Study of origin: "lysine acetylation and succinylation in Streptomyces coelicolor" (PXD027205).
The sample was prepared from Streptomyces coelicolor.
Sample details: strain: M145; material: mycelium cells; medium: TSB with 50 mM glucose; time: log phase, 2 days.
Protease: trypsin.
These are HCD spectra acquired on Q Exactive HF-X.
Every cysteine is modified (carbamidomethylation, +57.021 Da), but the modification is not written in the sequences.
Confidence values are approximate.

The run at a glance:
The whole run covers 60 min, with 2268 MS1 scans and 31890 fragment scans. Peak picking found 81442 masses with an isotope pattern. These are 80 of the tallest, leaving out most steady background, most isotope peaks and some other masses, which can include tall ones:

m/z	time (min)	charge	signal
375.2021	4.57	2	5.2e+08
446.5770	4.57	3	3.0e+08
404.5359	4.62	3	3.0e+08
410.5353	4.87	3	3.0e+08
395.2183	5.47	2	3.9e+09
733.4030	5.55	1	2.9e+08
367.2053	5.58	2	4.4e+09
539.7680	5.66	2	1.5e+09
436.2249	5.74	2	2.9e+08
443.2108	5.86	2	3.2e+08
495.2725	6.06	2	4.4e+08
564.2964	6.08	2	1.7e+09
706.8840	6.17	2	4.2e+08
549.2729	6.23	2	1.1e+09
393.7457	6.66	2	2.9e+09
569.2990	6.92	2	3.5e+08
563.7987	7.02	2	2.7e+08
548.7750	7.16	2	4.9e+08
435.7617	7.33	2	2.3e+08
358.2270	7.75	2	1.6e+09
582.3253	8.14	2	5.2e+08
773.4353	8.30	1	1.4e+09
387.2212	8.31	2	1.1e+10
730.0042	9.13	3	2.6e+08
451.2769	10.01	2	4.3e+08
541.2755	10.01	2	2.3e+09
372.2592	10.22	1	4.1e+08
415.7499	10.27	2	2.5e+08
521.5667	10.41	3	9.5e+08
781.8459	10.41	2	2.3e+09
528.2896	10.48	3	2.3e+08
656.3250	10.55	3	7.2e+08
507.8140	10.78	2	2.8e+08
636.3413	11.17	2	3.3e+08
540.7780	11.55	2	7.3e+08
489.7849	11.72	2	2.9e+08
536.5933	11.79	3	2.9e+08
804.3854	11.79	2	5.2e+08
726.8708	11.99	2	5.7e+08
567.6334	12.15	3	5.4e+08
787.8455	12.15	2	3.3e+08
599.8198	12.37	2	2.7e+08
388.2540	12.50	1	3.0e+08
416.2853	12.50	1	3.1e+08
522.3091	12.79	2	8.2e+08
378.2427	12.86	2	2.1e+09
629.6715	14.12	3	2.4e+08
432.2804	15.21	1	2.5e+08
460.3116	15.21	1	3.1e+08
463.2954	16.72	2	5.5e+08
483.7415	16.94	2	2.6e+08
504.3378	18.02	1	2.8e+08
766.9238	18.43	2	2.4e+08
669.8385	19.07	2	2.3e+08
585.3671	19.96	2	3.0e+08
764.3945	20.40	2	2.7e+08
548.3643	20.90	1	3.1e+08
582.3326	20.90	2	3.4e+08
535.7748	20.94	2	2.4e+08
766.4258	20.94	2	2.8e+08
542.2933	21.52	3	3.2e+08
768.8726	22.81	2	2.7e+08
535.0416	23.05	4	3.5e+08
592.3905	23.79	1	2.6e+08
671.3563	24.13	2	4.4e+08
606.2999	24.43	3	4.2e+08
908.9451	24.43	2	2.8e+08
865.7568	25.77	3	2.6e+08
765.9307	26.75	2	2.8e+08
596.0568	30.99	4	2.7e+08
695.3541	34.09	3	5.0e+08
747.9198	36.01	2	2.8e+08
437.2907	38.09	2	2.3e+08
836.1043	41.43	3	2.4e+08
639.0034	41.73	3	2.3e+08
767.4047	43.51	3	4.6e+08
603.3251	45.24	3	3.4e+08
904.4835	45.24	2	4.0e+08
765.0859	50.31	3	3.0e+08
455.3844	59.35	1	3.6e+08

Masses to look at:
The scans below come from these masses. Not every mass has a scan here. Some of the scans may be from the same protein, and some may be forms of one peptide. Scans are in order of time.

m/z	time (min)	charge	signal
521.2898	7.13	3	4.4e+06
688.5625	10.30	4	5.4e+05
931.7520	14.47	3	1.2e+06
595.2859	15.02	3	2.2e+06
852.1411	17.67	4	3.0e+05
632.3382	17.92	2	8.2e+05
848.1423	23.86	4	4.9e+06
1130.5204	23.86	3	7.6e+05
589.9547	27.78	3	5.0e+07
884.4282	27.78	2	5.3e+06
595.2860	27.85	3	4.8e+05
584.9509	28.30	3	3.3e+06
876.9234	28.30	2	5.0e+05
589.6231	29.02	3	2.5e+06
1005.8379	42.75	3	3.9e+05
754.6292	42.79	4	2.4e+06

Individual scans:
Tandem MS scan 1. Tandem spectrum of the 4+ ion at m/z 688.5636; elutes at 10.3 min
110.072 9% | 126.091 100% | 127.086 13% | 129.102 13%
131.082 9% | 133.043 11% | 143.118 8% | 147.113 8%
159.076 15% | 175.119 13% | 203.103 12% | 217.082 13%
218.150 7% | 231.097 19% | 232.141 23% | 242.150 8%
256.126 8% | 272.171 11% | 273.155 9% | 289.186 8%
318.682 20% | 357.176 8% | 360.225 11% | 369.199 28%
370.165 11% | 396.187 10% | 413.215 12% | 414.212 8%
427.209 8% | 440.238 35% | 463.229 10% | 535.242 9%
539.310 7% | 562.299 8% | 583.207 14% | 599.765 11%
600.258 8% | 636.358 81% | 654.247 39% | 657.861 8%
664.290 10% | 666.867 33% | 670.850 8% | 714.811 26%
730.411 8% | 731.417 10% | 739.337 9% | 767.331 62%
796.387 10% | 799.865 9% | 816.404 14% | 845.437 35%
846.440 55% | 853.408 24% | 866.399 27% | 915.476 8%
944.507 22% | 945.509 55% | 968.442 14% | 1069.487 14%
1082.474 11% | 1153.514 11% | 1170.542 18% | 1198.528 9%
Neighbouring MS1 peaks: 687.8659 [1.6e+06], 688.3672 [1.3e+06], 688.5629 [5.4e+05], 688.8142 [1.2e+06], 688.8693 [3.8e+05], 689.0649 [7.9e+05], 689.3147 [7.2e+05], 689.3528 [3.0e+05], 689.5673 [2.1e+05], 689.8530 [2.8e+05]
Assignments:
y1+ +R: 175.119
y2+ +G: 232.141
y3+ +H: 369.199
y4+ +A: 440.238
y5+ +V: 539.310
y6+ +P: 636.358
y6++: 318.682
y7+ +C: 796.387
y8+ +G: 853.408
y8++: 427.209
y9+ +D: 968.442
y10+ +T: 1069.487
y10++: 535.242
y11+ +E: 1198.528
y11++: 599.765
y12++ +E: 664.290
y13++ +T: 714.811
y14++ +K[Acetyl]: 799.865
b2+ +SE: 217.082
b5+ +NHD: 583.207
b6+ +A: 654.247
b7+ +I: 767.331
b8+ +V: 866.399
b10+ +TD: 1082.474
b11+ +A: 1153.514
a7+: 739.337
internal-TE-CO: 203.103
internal-TE: 231.097
internal-AK[Acetyl]: 242.150
internal-DAK[Acetyl]: 357.176
imm(H): 110.072
imm(K(ac)-NH3): 126.091
imm(C(cam)): 133.043
imm(K(ac)): 143.118
Matches:
1) SENHDAIVTDAK[Acetyl]TEETDGCPVAHGR - 0.99

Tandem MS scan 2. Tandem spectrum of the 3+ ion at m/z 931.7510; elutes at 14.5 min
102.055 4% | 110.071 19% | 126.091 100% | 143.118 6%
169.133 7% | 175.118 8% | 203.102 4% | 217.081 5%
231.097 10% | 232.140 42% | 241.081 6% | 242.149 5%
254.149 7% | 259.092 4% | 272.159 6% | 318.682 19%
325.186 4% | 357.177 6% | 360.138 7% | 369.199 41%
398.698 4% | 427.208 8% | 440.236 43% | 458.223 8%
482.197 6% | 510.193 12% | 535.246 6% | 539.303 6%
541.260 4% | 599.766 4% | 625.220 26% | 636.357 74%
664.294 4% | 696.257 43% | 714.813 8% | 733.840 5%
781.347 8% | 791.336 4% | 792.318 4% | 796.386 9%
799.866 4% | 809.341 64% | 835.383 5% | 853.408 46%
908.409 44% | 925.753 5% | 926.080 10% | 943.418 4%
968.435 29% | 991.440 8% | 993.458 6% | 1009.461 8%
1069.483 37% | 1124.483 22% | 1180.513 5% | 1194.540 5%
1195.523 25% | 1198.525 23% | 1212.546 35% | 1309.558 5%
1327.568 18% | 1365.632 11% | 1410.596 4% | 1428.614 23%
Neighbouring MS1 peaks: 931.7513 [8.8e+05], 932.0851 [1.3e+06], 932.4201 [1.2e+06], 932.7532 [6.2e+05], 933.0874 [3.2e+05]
Compared with scan 1, this peptide measures about 42.01 Da heavier. Recurring here: scan 1's y9+, y10+, y10++, y11+, y11++, y12++, y13++ and y14++. Shifted by that mass: scan 1's b2+ to 259.092, b5+ to 625.220, b6+ to 696.257, b7+ to 809.341, b8+ to 908.409.
Assignments:
y1+ +R: 175.118
y2+ +G: 232.140
y3+ +H: 369.199
y4+ +A: 440.236
y5+ +V: 539.303
y6+ +P: 636.357
y6++: 318.682
y7+ +C: 796.386
y7++: 398.698
y8+ +G: 853.408
y8++: 427.208
y9+ +D: 968.435
y10+ +T: 1069.483
y10++: 535.246
y11+ +E: 1198.525
y11++: 599.766
y12+ +E: 1327.568
y12++: 664.294
y13+ +T: 1428.614
y13++: 714.813
y14++ +K[Acetyl]: 799.866
y15++ +A: 835.383
y17++ +TD: 943.418
b2+ +[Acetyl]-SE: 259.092
b4+ +NH: 510.193
b5+ +D: 625.220
b6+ +A: 696.257
b7+ +I: 809.341
b8+ +V: 908.409
b9+ +T: 1009.461
b10+ +D: 1124.483
b11+ +A: 1195.523
b12+ +K[Acetyl]: 1365.632
b13++ +T: 733.840
y11-H2O+: 1180.513
y12-H2O+: 1309.558
y13-H2O+: 1410.596
b2-H2O+: 241.081
b7-H2O+: 791.336
b7-NH3+: 792.318
b9-H2O+: 991.440
a1+: 102.055
a2+: 231.097
a4+: 482.197
a7+: 781.347
precursor-H2O+++: 925.753
precursor-NH3+++: 926.080
internal-TD: 217.081
internal-AK[Acetyl]: 242.149
internal-K[Acetyl]T-H2O: 254.149
internal-K[Acetyl]T: 272.159
internal-DAK[Acetyl]: 357.177
internal-TEE: 360.138
internal-TDAK[Acetyl]: 458.223
imm(H): 110.071
imm(K(ac)-NH3): 126.091
imm(K(ac)): 143.118
Matches:
1) [Acetyl]-SENHDAIVTDAK[Acetyl]TEETDGCPVAHGR - 0.99

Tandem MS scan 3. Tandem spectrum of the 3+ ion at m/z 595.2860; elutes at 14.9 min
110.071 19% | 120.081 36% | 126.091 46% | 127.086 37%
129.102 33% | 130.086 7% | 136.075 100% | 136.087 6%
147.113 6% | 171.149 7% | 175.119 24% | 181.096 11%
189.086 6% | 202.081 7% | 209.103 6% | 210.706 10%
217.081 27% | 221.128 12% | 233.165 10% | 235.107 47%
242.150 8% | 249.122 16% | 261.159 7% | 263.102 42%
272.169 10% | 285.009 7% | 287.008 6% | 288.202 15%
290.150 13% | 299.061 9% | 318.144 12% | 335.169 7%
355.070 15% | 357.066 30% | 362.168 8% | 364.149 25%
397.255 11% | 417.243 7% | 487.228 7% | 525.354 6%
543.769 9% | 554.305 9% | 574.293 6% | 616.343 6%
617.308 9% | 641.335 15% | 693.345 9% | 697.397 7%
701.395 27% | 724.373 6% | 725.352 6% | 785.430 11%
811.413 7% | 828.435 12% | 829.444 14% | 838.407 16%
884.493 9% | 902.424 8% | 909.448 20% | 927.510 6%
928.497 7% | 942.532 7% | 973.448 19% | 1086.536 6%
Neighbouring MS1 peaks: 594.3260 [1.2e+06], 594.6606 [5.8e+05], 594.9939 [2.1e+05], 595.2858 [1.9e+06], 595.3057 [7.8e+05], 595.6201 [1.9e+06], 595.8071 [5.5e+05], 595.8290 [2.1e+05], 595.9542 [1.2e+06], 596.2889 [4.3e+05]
Assignments:
y1+ +R: 175.119
y2+ +L: 288.202
y3+ +E: 417.243
y4+ +H: 554.305
y5+ +S: 641.335
y7+ +NM[Oxidation]: 902.424
y8+ +A: 973.448
y8++: 487.228
y9+ +L: 1086.536
y9++: 543.769
y10++ +F: 617.308
y12++ +SE: 725.352
y6-CH4SO+: 724.373
y8-CH4SO+: 909.448
y12-CH4SO++: 693.345
internal-SEF: 364.149
imm(H): 110.071
imm(F): 120.081
imm(K(ac)-NH3): 126.091
imm(Y): 136.075
Matches:
1) YK[Acetyl]SEFLANM[Oxidation]SHELR with an M+1 precursor - 0.99

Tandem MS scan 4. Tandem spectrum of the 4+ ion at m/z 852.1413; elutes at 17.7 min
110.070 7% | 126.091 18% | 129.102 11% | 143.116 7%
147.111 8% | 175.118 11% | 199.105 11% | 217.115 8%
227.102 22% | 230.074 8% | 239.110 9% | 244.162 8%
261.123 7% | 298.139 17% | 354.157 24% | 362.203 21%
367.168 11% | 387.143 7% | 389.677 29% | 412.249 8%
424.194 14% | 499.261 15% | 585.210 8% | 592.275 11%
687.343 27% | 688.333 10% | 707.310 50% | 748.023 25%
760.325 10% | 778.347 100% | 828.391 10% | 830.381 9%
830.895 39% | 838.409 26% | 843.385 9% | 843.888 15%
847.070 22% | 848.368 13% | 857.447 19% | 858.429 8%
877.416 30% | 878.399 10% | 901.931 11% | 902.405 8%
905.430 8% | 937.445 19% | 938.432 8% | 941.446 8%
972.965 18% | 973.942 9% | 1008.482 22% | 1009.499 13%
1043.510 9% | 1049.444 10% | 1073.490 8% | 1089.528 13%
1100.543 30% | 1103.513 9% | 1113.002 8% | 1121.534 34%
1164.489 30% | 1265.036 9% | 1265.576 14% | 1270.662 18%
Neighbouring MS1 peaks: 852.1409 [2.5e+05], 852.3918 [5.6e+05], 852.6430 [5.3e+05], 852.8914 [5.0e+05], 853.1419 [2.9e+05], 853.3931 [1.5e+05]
Assignments:
y1+ +K: 147.111
y4+ +GTG: 362.203
y5+ +H: 499.261
y7+ +ST: 687.343
y8+ +K[Acetyl]: 857.447
y9+ +W: 1043.510
y10+ +G: 1100.543
y12+ +GL: 1270.662
y16++: 901.931
y17++ +A: 937.445
y18++ +A: 972.965
y19++ +A: 1008.482
y21++ +PE: 1121.534
y21+++: 748.023
b2+ +TH: 239.110
b4+ +GA: 367.168
b5+ +G: 424.194
b6++ +P: 261.123
b7+ +A: 592.275
b8+ +D: 707.310
b8++: 354.157
b9+ +A: 778.347
b9++: 389.677
b10+ +V: 877.416
b13+ +GDD: 1164.489
y1-H2O+: 129.102
y21-CH4SO++: 1089.528
y21-NH3++: 1113.002
b9-H2O+: 760.325
internal-PE: 227.102
internal-PEA: 298.139
imm(H): 110.070
imm(K(ac)-NH3): 126.091
imm(K(ac)): 143.116
Matches:
1) THGAGPADAVGDDPEAAAM[Oxidation]EQQGLGWK[Acetyl]STHGTGK - 0.99

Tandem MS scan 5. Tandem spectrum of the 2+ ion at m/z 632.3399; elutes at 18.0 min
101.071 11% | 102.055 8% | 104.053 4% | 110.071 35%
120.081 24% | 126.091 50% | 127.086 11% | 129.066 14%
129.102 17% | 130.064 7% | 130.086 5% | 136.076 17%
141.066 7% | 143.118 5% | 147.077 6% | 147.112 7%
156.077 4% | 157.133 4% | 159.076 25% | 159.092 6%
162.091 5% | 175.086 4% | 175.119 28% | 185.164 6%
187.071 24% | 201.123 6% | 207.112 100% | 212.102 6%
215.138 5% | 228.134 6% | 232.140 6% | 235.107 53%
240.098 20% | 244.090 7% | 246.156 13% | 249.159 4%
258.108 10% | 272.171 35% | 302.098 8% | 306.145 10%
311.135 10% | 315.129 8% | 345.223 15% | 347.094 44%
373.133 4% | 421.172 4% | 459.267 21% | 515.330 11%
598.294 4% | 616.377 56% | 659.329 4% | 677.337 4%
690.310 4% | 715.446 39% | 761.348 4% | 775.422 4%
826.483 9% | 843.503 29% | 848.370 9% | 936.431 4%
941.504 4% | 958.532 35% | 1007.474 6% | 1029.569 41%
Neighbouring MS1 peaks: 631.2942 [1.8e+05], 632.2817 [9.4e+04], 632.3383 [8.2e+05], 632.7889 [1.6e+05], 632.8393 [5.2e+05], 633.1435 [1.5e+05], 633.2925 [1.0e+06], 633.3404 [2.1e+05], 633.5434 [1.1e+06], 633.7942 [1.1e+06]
Assignments:
y1+ +R: 175.119
y2+ +A: 246.156
y3+ +V: 345.223
y4+ +K[Acetyl]: 515.330
y5+ +T: 616.377
y6+ +V: 715.446
y7+ +Q: 843.503
y8+ +D: 958.532
y9+ +A: 1029.569
b2+ +SF: 235.107
b3+ +A: 306.145
b4+ +D: 421.172
y7-NH3+: 826.483
y8-NH3+: 941.504
a2+: 207.112
internal-AD-CO: 159.076
internal-AD: 187.071
internal-VT: 201.123
internal-QV: 228.134
internal-DQ: 244.090
internal-ADQ: 315.129
imm(Q): 101.071
imm(F): 120.081
imm(K(ac)-NH3): 126.091
imm(K(ac)): 143.118
Matches:
1) SFADQVTK[Acetyl]VAR - 0.99

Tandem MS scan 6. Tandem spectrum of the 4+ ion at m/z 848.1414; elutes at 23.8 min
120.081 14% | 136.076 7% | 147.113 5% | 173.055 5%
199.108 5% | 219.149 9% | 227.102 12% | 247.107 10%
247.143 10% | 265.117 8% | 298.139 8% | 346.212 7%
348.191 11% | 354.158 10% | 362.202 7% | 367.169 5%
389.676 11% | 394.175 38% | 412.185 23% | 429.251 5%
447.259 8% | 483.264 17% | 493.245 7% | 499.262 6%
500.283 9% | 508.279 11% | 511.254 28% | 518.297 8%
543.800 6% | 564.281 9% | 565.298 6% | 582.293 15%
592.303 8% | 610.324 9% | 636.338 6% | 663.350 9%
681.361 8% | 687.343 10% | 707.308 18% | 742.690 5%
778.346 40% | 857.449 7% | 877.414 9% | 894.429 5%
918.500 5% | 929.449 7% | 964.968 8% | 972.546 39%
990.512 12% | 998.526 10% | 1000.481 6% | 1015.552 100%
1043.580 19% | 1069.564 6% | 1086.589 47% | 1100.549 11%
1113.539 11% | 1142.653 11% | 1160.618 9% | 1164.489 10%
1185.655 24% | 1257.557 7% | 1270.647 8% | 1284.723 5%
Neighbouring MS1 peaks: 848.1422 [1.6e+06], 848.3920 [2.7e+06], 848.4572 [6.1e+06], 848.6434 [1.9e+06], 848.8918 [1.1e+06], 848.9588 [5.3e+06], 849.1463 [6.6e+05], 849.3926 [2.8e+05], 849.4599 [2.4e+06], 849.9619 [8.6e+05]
Relative to scan 4, this peptide measures about 16.00 Da lighter. Recurring here: scan 4's b13+, y1+, y4+, y5+, y7+, y8+, y10+ and y12+. Moved by the same mass, divided by the ion's charge: scan 4's y17++ to 929.449, y18++ to 964.968, y19++ to 1000.481, y21++ to 1113.539, y21+++ to 742.690.
Assignments:
y1+ +K: 147.113
y4+ +GTG: 362.202
y5+ +H: 499.262
y7+ +ST: 687.343
y8+ +K[Acetyl]: 857.449
y10+ +GW: 1100.549
y12+ +GL: 1270.647
y17++: 929.449
y18++ +A: 964.968
y19++ +A: 1000.481
y21++ +PE: 1113.539
y21+++: 742.690
b4+: 367.169
b8+: 707.308
b8++: 354.158
b9+ +A: 778.346
b9++: 389.676
b10+ +V: 877.414
b13+ +GDD: 1164.489
y6-H2O+: 582.293
internal-PEA: 298.139
Matches:
1) THGAGPADAVGDDPEAAAMEQQGLGWK[Acetyl]STHGTGK - 0.90

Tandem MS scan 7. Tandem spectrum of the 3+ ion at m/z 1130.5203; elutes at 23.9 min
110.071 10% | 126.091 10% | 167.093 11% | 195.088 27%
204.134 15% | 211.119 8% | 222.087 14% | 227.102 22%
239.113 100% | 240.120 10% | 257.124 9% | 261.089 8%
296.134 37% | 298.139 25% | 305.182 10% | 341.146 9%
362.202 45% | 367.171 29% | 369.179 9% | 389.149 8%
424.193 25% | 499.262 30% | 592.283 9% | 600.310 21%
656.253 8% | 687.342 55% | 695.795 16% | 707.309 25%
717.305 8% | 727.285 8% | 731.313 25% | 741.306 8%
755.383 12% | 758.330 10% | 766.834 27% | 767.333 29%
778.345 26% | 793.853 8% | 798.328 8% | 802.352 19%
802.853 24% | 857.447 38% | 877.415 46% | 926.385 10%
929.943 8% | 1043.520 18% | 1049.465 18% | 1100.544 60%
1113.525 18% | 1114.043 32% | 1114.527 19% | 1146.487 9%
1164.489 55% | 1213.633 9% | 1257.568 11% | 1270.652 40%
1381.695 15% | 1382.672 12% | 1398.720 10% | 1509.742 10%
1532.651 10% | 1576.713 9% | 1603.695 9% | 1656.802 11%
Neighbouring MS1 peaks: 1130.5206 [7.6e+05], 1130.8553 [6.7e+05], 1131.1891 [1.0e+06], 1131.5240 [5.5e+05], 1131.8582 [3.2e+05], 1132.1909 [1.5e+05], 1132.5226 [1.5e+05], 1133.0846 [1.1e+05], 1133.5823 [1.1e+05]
Same neutral mass as scan 6, in a different charge state and at about the same time. Recurring here: scan 6's b13+, y4+, y5+, y7+, y8+, y10+, y12+ and y21++.
Assignments:
y2+ +GK: 204.134
y3+ +T: 305.182
y4+ +G: 362.202
y5+ +H: 499.262
y6+ +T: 600.310
y7+ +S: 687.342
y8+ +K[Acetyl]: 857.447
y9+ +W: 1043.520
y10+ +G: 1100.544
y11+ +L: 1213.633
y12+ +G: 1270.652
y13+ +Q: 1398.720
y21++: 1113.525
b2+ +TH: 239.113
b3+ +G: 296.134
b4+ +A: 367.171
b5+ +G: 424.193
b7+ +PA: 592.283
b8+ +D: 707.309
b9+ +A: 778.345
b10+ +V: 877.415
b12+ +GD: 1049.465
b13+ +D: 1164.489
b15++ +PE: 695.795
b16++ +A: 731.313
b17+ +A: 1532.651
b17++: 766.834
b18+ +A: 1603.695
b18++: 802.352
y13-NH3+: 1381.695
y14-NH3+: 1509.742
b13-H2O+: 1146.487
a2+: 211.119
internal-HG-CO: 167.093
internal-HG: 195.088
internal-PE: 227.102
internal-QQ: 257.124
internal-ME: 261.089
internal-PEA: 298.139
internal-GPAD: 341.146
internal-MEQ: 389.149
imm(H): 110.071
imm(K(ac)-NH3): 126.091
b17++ 13C: 767.333
b18++ 13C: 802.853
Matches:
1) THGAGPADAVGDDPEAAAMEQQGLGWK[Acetyl]STHGTGK - 0.99

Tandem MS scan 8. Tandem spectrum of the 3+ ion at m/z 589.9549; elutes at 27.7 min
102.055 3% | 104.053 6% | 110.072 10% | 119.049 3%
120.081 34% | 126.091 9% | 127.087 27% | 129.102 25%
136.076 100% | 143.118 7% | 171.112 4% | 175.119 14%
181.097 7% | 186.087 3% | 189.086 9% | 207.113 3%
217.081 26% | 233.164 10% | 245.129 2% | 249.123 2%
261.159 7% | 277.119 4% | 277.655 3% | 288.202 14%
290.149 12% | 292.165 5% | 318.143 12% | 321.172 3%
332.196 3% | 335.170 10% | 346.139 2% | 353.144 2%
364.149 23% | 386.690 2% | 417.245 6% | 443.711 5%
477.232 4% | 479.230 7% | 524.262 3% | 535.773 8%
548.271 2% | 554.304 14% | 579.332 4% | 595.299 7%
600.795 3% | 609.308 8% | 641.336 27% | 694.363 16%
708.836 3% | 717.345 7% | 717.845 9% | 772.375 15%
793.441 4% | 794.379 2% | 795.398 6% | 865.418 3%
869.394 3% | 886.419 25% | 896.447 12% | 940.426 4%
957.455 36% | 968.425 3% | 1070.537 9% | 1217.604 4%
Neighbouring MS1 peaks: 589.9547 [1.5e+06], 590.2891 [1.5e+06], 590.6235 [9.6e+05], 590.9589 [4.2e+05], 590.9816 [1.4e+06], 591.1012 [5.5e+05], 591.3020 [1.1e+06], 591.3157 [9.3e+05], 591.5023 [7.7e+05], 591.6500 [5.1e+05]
Assignments:
y1+ +R: 175.119
y2+ +L: 288.202
y3+ +E: 417.245
y4+ +H: 554.304
y4++: 277.655
y5+ +S: 641.336
y5++: 321.172
y6+ +M: 772.375
y6++: 386.690
y7+ +N: 886.419
y7++: 443.711
y8+ +A: 957.455
y8++: 479.230
y9+ +L: 1070.537
y9++: 535.773
y10+ +F: 1217.604
y10++: 609.308
y12++ +SE: 717.345
b2+ +YK[Carbamyl]: 335.170
y7-NH3+: 869.394
y8-NH3+: 940.426
y10-NH3++: 600.795
y12-NH3++: 708.836
b2-NH3+: 318.143
internal-AN: 186.087
internal-SE-CO: 189.086
internal-SE: 217.081
internal-FL-CO: 233.164
internal-EF-CO: 249.123
internal-FL: 261.159
internal-EF: 277.119
internal-FLA: 332.196
internal-SEF-H2O: 346.139
internal-SEF: 364.149
internal-SEFL: 477.232
imm(E): 102.055
imm(M): 104.053
imm(H): 110.072
imm(F): 120.081
imm(Y): 136.076
y12++ 13C: 717.845
Matches:
1) YK[Carbamyl]SEFLANMSHELR - 0.90

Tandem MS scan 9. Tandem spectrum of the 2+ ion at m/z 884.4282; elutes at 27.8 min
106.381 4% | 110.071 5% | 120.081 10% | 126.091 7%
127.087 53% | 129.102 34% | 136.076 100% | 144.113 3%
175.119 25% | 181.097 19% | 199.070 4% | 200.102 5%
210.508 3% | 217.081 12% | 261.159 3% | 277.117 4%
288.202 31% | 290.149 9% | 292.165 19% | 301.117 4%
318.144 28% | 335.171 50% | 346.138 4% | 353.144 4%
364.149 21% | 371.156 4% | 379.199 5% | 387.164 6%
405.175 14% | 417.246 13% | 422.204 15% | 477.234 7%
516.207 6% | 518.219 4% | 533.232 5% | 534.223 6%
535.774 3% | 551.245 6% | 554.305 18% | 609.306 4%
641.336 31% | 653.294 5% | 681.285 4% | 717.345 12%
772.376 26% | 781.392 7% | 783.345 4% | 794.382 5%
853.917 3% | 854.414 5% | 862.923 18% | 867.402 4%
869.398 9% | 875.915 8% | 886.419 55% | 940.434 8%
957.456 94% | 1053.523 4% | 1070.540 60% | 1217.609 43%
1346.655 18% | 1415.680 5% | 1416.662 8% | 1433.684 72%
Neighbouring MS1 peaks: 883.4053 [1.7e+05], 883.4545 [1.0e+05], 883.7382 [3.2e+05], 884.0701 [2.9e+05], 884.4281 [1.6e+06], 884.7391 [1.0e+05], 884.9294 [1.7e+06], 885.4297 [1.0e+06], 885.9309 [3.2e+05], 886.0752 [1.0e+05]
Same neutral mass as scan 8, in a different charge state and at about the same time. The peaks in common include that scan's y6+, y7+, y8+, y9+, y9++, y10+, y10++ and y12++.
Assignments:
y1+ +R: 175.119
y2+ +L: 288.202
y3+ +E: 417.246
y4+ +H: 554.305
y5+ +S: 641.336
y6+ +M: 772.376
y7+ +N: 886.419
y8+ +A: 957.456
y9+ +L: 1070.540
y9++: 535.774
y10+ +F: 1217.609
y10++: 609.306
y11+ +E: 1346.655
y12+ +S: 1433.684
y12++: 717.345
b2+ +YK[Carbamyl]: 335.171
b3+ +S: 422.204
b4+ +E: 551.245
y7-NH3+: 869.398
y8-NH3+: 940.434
y9-NH3+: 1053.523
y12-H2O+: 1415.680
y12-NH3+: 1416.662
b2-NH3+: 318.144
b3-NH3+: 405.175
b4-H2O+: 533.232
b4-NH3+: 534.223
b5-NH3+: 681.285
precursor-NH3++: 875.915
internal-SE-H2O: 199.070
internal-SE: 217.081
internal-FL: 261.159
internal-EF: 277.117
internal-SEF-H2O: 346.138
internal-SEF: 364.149
internal-SEFL: 477.234
imm(H): 110.071
imm(F): 120.081
imm(Y): 136.076
Matches:
1) YK[Carbamyl]SEFLANMSHELR - 0.90

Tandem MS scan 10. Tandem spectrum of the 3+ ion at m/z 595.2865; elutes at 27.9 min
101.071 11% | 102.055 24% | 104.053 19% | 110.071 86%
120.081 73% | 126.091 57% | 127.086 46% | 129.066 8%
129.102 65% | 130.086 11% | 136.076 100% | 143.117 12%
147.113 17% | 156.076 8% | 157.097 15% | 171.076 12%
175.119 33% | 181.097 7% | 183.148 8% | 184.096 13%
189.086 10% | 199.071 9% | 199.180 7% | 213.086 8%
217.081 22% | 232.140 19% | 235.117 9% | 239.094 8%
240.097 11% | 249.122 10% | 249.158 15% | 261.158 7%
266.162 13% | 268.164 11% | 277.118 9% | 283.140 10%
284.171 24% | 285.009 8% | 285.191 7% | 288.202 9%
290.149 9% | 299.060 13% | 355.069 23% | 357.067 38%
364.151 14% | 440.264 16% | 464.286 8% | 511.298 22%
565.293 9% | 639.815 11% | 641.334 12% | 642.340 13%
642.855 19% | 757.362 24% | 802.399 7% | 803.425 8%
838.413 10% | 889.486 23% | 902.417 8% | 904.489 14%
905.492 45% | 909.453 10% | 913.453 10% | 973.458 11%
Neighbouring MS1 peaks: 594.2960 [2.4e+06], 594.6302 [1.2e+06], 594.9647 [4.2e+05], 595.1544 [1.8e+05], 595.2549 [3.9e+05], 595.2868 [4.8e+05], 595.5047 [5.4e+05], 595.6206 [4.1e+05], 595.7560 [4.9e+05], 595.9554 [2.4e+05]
Assignments: nothing assigned
Matches: unidentified

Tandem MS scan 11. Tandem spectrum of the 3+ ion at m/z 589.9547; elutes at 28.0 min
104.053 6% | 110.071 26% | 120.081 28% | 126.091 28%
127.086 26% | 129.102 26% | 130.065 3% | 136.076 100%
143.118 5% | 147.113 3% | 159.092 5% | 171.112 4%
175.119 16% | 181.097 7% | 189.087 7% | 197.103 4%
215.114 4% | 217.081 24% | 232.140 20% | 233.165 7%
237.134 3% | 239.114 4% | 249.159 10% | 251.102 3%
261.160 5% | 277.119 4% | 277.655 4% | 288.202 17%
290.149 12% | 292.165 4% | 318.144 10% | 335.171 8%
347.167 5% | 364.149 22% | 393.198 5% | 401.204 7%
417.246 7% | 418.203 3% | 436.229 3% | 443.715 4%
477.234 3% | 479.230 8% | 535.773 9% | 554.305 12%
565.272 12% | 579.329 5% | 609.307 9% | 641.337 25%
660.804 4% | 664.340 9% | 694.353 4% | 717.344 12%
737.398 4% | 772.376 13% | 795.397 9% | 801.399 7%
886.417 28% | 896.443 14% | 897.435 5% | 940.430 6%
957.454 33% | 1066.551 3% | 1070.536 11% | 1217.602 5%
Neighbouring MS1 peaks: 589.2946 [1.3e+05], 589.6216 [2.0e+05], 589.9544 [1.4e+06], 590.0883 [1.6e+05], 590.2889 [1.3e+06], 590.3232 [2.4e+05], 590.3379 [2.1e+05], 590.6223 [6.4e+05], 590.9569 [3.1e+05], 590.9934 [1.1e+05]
Same neutral mass as scan 9, in a different charge state and at about the same time. Shared peaks include scan 9's y6+, y7+, y8+, y9+, y9++, y10+, y10++ and y12++.
Assignments:
y1+ +R: 175.119
y2+ +L: 288.202
y3+ +E: 417.246
y4+ +H: 554.305
y4++: 277.655
y5+ +S: 641.337
y6+ +M: 772.376
y7+ +N: 886.417
y7++: 443.715
y8+ +A: 957.454
y8++: 479.230
y9+ +L: 1070.536
y9++: 535.773
y10+ +F: 1217.602
y10++: 609.307
y12++ +SE: 717.344
b2+ +YK[Carbamyl]: 335.171
y8-NH3+: 940.430
b2-NH3+: 318.144
internal-SE-CO: 189.087
internal-SE: 217.081
internal-FL-CO: 233.165
internal-FL: 261.160
internal-EF: 277.119
internal-SEF: 364.149
internal-SEFL: 477.234
imm(M): 104.053
imm(H): 110.071
imm(F): 120.081
imm(Y): 136.076
Matches:
1) YK[Carbamyl]SEFLANMSHELR - 0.90

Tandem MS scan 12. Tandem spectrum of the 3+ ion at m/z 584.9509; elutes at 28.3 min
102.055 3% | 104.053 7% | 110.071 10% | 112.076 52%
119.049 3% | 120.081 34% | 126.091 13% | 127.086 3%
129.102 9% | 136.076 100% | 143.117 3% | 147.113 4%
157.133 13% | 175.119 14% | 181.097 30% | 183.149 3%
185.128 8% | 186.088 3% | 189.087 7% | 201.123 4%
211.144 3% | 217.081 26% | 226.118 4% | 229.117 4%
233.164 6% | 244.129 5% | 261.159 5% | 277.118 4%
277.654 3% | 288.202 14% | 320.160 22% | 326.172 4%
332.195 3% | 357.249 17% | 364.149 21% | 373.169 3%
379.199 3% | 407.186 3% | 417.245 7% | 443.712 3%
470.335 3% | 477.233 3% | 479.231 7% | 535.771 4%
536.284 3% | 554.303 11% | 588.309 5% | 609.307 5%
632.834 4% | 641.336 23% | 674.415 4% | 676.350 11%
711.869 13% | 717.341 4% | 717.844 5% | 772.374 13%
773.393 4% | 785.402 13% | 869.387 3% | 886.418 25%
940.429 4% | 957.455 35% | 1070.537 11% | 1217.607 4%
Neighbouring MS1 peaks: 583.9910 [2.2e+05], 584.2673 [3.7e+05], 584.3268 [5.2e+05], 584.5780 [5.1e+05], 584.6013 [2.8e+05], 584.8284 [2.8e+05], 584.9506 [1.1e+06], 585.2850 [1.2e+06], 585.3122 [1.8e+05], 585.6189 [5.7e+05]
Against scan 9, this peptide measures about 15.01 Da lighter. Shared peaks include that scan's y6+, y7+, y8+, y9+, y9++, y10+, y10++ and y12++. Moved by the same mass: scan 9's b2+ to 320.160.
Assignments:
y1+ +R: 175.119
y2+ +L: 288.202
y3+ +E: 417.245
y4+ +H: 554.303
y4++: 277.654
y5+ +S: 641.336
y6+ +M: 772.374
y7+ +N: 886.418
y7++: 443.712
y8+ +A: 957.455
y8++: 479.231
y9+ +L: 1070.537
y9++: 535.771
y10+ +F: 1217.607
y10++: 609.307
y12++ +SE: 717.341
b2+ +YK[Formyl]: 320.160
y7-NH3+: 869.387
y8-NH3+: 940.429
a3+: 379.199
internal-LA-CO: 157.133
internal-LA: 185.128
internal-AN: 186.088
internal-SE-CO: 189.087
internal-SE: 217.081
internal-K[Formyl]S-H2O: 226.118
internal-FL-CO: 233.164
internal-K[Formyl]S: 244.129
internal-FL: 261.159
internal-EF: 277.118
internal-FLA: 332.195
internal-SEF: 364.149
internal-K[Formyl]SE: 373.169
internal-SEFL: 477.233
imm(E): 102.055
imm(M): 104.053
imm(H): 110.071
imm(F): 120.081
imm(Y): 136.076
y12++ 13C: 717.844
Matches:
1) YK[Formyl]SEFLANMSHELR - 0.90

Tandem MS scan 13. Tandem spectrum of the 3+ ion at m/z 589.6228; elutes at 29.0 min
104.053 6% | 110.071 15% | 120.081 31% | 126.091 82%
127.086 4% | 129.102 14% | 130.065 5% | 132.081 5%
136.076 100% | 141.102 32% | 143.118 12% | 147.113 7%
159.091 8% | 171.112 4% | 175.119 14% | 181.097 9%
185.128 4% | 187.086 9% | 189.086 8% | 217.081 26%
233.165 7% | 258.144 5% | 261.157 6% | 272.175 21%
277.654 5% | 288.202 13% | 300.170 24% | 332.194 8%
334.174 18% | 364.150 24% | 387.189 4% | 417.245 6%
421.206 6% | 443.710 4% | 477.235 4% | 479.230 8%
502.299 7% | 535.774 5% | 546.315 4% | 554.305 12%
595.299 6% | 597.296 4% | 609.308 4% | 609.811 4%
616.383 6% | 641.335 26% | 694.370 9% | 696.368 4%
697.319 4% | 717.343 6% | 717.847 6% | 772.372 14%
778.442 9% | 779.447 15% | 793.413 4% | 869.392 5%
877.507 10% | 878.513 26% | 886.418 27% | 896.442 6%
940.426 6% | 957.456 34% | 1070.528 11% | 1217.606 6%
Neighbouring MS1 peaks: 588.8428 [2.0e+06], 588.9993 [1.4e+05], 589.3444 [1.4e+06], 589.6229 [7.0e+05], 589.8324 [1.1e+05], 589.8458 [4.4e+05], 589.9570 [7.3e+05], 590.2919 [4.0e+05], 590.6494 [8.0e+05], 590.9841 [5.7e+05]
Against scan 9, this peptide measures about 1.00 Da lighter. Shared peaks include that scan's y6+, y7+, y8+, y9+, y9++, y10+, y10++ and y12++. Moved by the same mass: scan 9's b2+ to 334.174, b3+ to 421.206.
Assignments:
y1+ +R: 175.119
y2+ +L: 288.202
y3+ +E: 417.245
y4+ +H: 554.305
y4++: 277.654
y5+ +S: 641.335
y6+ +M: 772.372
y7+ +N: 886.418
y7++: 443.710
y8+ +A: 957.456
y8++: 479.230
y9+ +L: 1070.528
y9++: 535.774
y10+ +F: 1217.606
y10++: 609.308
y12++ +SE: 717.343
b2+ +YK[Acetyl]: 334.174
b3+ +S: 421.206
b5+ +EF: 697.319
y7-NH3+: 869.392
y8-NH3+: 940.426
internal-LA: 185.128
internal-SE-CO: 189.086
internal-SE: 217.081
internal-FL-CO: 233.165
internal-K[Acetyl]S: 258.144
internal-FL: 261.157
internal-FLA: 332.194
internal-SEF: 364.150
internal-K[Acetyl]SE: 387.189
internal-SEFL: 477.235
imm(M): 104.053
imm(H): 110.071
imm(F): 120.081
imm(K(ac)-NH3): 126.091
imm(Y): 136.076
imm(K(ac)): 143.118
y10++ 13C: 609.811
y12++ 13C: 717.847
Matches:
1) YK[Acetyl]SEFLANMSHELR - 0.99

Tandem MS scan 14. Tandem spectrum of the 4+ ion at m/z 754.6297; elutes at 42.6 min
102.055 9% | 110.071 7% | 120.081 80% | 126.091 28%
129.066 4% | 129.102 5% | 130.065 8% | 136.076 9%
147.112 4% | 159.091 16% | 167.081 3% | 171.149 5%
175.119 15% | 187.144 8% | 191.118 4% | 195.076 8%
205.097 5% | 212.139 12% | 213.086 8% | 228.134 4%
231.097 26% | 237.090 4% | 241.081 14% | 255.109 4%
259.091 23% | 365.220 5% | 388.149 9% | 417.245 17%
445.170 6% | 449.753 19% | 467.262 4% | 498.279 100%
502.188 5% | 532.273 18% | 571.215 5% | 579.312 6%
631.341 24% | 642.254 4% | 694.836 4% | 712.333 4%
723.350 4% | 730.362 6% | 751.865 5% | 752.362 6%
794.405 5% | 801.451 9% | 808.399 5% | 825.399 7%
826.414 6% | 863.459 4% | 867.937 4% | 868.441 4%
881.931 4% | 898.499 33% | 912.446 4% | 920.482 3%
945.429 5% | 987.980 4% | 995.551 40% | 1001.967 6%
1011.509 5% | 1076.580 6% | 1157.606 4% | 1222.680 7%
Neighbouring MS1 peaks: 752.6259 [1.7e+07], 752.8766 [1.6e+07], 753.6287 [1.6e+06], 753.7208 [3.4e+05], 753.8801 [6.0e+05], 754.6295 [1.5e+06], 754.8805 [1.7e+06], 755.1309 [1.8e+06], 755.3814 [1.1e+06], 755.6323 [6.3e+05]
Assignments:
y1+ +R: 175.119
y3+ +LE: 417.245
y4+ +D: 532.273
y5+ +V: 631.341
y6+ +K[Acetyl]: 801.451
y7+ +P: 898.499
y7++: 449.753
y8+ +P: 995.551
y8++: 498.279
y11+ +GGL: 1222.680
y19++: 1076.580
b2+ +EE: 259.091
b2-H2O+: 241.081
b3-H2O+: 388.149
b4-H2O+: 445.170
b5-H2O+: 502.188
b18-H2O++: 945.429
b19-H2O++: 1001.967
a1+: 102.055
a2+: 231.097
internal-FG: 205.097
internal-QV: 228.134
internal-PPK[Acetyl]: 365.220
internal-PPK[Acetyl]VD: 579.312
imm(H): 110.071
imm(F): 120.081
imm(K(ac)-NH3): 126.091
imm(W): 159.091
Matches:
1) EEFGGSAWSQVIHDHLGGLPPK[Acetyl]VDLER - 0.90

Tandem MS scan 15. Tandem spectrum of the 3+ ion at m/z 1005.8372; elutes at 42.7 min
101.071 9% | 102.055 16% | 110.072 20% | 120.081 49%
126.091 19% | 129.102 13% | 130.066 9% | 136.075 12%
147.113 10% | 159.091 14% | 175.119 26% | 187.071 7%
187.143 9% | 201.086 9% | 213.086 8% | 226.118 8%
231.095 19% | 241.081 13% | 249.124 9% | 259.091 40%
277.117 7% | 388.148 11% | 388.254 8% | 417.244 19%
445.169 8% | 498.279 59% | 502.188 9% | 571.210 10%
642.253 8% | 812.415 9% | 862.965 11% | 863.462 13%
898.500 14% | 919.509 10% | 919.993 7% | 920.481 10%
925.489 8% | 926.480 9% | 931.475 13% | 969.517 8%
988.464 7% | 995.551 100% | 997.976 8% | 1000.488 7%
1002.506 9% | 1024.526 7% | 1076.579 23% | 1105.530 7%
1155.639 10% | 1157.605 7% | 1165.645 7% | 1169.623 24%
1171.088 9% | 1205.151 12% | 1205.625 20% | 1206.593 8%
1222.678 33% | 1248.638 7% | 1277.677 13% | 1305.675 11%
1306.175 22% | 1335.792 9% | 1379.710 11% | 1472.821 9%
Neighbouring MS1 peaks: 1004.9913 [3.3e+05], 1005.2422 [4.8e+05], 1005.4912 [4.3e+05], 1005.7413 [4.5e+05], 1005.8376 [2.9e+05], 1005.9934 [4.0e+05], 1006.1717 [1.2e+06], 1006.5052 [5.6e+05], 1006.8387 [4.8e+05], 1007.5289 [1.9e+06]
Same neutral mass as scan 14, in a different charge state and at about the same time. Recurring here: that scan's b2+, y1+, y3+, y7+, y8+, y8++, y11+ and y19++.
Assignments:
y1+ +R: 175.119
y3+ +LE: 417.244
y7+: 898.500
y8+ +P: 995.551
y8++: 498.279
y10+ +GL: 1165.645
y11+ +G: 1222.678
y13+ +HL: 1472.821
y15++ +HD: 862.965
y16++ +I: 919.509
y19++ +SQV: 1076.579
y20++ +W: 1169.623
y21++ +A: 1205.151
y22++ +S: 1248.638
y24++ +GG: 1305.675
b2+ +EE: 259.091
b2-H2O+: 241.081
b3-H2O+: 388.148
b4-H2O+: 445.169
b5-H2O+: 502.188
a1+: 102.055
a2+: 231.095
internal-EF-CO: 249.124
internal-EF: 277.117
imm(Q): 101.071
imm(H): 110.072
imm(F): 120.081
imm(K(ac)-NH3): 126.091
imm(W): 159.091
y15++ 13C: 863.462
y24++ 13C: 1306.175
Matches:
1) EEFGGSAWSQVIHDHLGGLPPK[Acetyl]VDLER - 0.99

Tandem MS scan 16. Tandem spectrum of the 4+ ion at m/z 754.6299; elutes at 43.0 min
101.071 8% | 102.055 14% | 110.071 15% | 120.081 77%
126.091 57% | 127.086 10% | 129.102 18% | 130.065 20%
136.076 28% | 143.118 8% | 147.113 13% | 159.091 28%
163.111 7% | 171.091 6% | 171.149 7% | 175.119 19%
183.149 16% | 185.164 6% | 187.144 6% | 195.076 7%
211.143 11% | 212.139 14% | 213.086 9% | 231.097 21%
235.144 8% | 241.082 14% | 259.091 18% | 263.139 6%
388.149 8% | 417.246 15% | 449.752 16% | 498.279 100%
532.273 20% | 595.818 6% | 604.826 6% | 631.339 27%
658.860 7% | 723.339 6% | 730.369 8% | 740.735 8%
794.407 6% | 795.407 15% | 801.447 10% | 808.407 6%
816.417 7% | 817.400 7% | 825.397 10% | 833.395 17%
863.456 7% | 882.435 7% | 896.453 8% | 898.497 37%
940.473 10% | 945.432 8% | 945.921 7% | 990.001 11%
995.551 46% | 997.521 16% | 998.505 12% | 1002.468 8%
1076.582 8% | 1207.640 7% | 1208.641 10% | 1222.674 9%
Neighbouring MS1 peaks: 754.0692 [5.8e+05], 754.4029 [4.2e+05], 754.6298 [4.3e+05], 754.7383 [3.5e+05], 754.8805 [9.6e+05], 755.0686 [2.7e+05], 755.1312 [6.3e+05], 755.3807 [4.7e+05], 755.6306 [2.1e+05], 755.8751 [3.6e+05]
Same neutral mass as scan 15, at another charge and at about the same time. Recurring here: scan 15's b2+, y1+, y3+, y7+, y8+, y8++, y11+ and y19++.
Assignments:
y1+ +R: 175.119
y3+ +LE: 417.246
y4+ +D: 532.273
y5+ +V: 631.339
y6+ +K[Acetyl]: 801.447
y7+ +P: 898.497
y7++: 449.752
y8+ +P: 995.551
y8++: 498.279
y11+ +GGL: 1222.674
y19++: 1076.582
b2+ +EE: 259.091
b2-H2O+: 241.082
b3-H2O+: 388.149
b18-H2O++: 945.432
b18-NH3++: 945.921
b19-NH3++: 1002.468
a1+: 102.055
a2+: 231.097
internal-LP-CO: 183.149
internal-LP: 211.143
imm(Q): 101.071
imm(H): 110.071
imm(F): 120.081
imm(K(ac)-NH3): 126.091
imm(K(ac)): 143.118
imm(W): 159.091
Matches:
1) EEFGGSAWSQVIHDHLGGLPPK[Acetyl]VDLER - 0.90

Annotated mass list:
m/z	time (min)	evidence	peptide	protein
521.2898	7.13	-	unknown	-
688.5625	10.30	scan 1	SENHDAIVTDAK[Acetyl]TEETDGCPVAHGR	katG
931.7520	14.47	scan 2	[Acetyl]-SENHDAIVTDAK[Acetyl]TEETDGCPVAHGR	katG
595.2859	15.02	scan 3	YK[Acetyl]SEFLANM[Oxidation]SHELR with an M+1 precursor	Circadian input-output histidine kinase CikA (O86808)
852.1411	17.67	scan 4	THGAGPADAVGDDPEAAAM[Oxidation]EQQGLGWK[Acetyl]STHGTGK	katG
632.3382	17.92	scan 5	SFADQVTK[Acetyl]VAR	Circadian input-output histidine kinase CikA (O86808)
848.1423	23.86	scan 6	THGAGPADAVGDDPEAAAMEQQGLGWK[Acetyl]STHGTGK	katG
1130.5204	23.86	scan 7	THGAGPADAVGDDPEAAAMEQQGLGWK[Acetyl]STHGTGK	katG
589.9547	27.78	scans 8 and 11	YK[Carbamyl]SEFLANMSHELR	Circadian input-output histidine kinase CikA (O86808)
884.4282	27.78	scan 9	YK[Carbamyl]SEFLANMSHELR	Circadian input-output histidine kinase CikA (O86808)
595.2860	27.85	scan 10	unknown	-
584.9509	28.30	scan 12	YK[Formyl]SEFLANMSHELR	Circadian input-output histidine kinase CikA (O86808)
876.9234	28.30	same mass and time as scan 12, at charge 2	YK[Formyl]SEFLANMSHELR	Circadian input-output histidine kinase CikA (O86808)
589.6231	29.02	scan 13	YK[Acetyl]SEFLANMSHELR	Circadian input-output histidine kinase CikA (O86808)
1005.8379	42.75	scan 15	EEFGGSAWSQVIHDHLGGLPPK[Acetyl]VDLER	purL
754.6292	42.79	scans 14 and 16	EEFGGSAWSQVIHDHLGGLPPK[Acetyl]VDLER	purL

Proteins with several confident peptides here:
- Scans 1, 2, 4, 6 and 7: 2 peptides of Catalase-peroxidase (katG, Q9RJH9). These scans cover residues 2-26 and 277-310 of its 740 residues.
- Scans 3, 5, 8, 9, 11, 12 and 13: 2 peptides of Circadian input-output histidine kinase CikA (SCO5748, O86808). These scans cover residues 924-934 and 1365-1378 of its 1829 residues.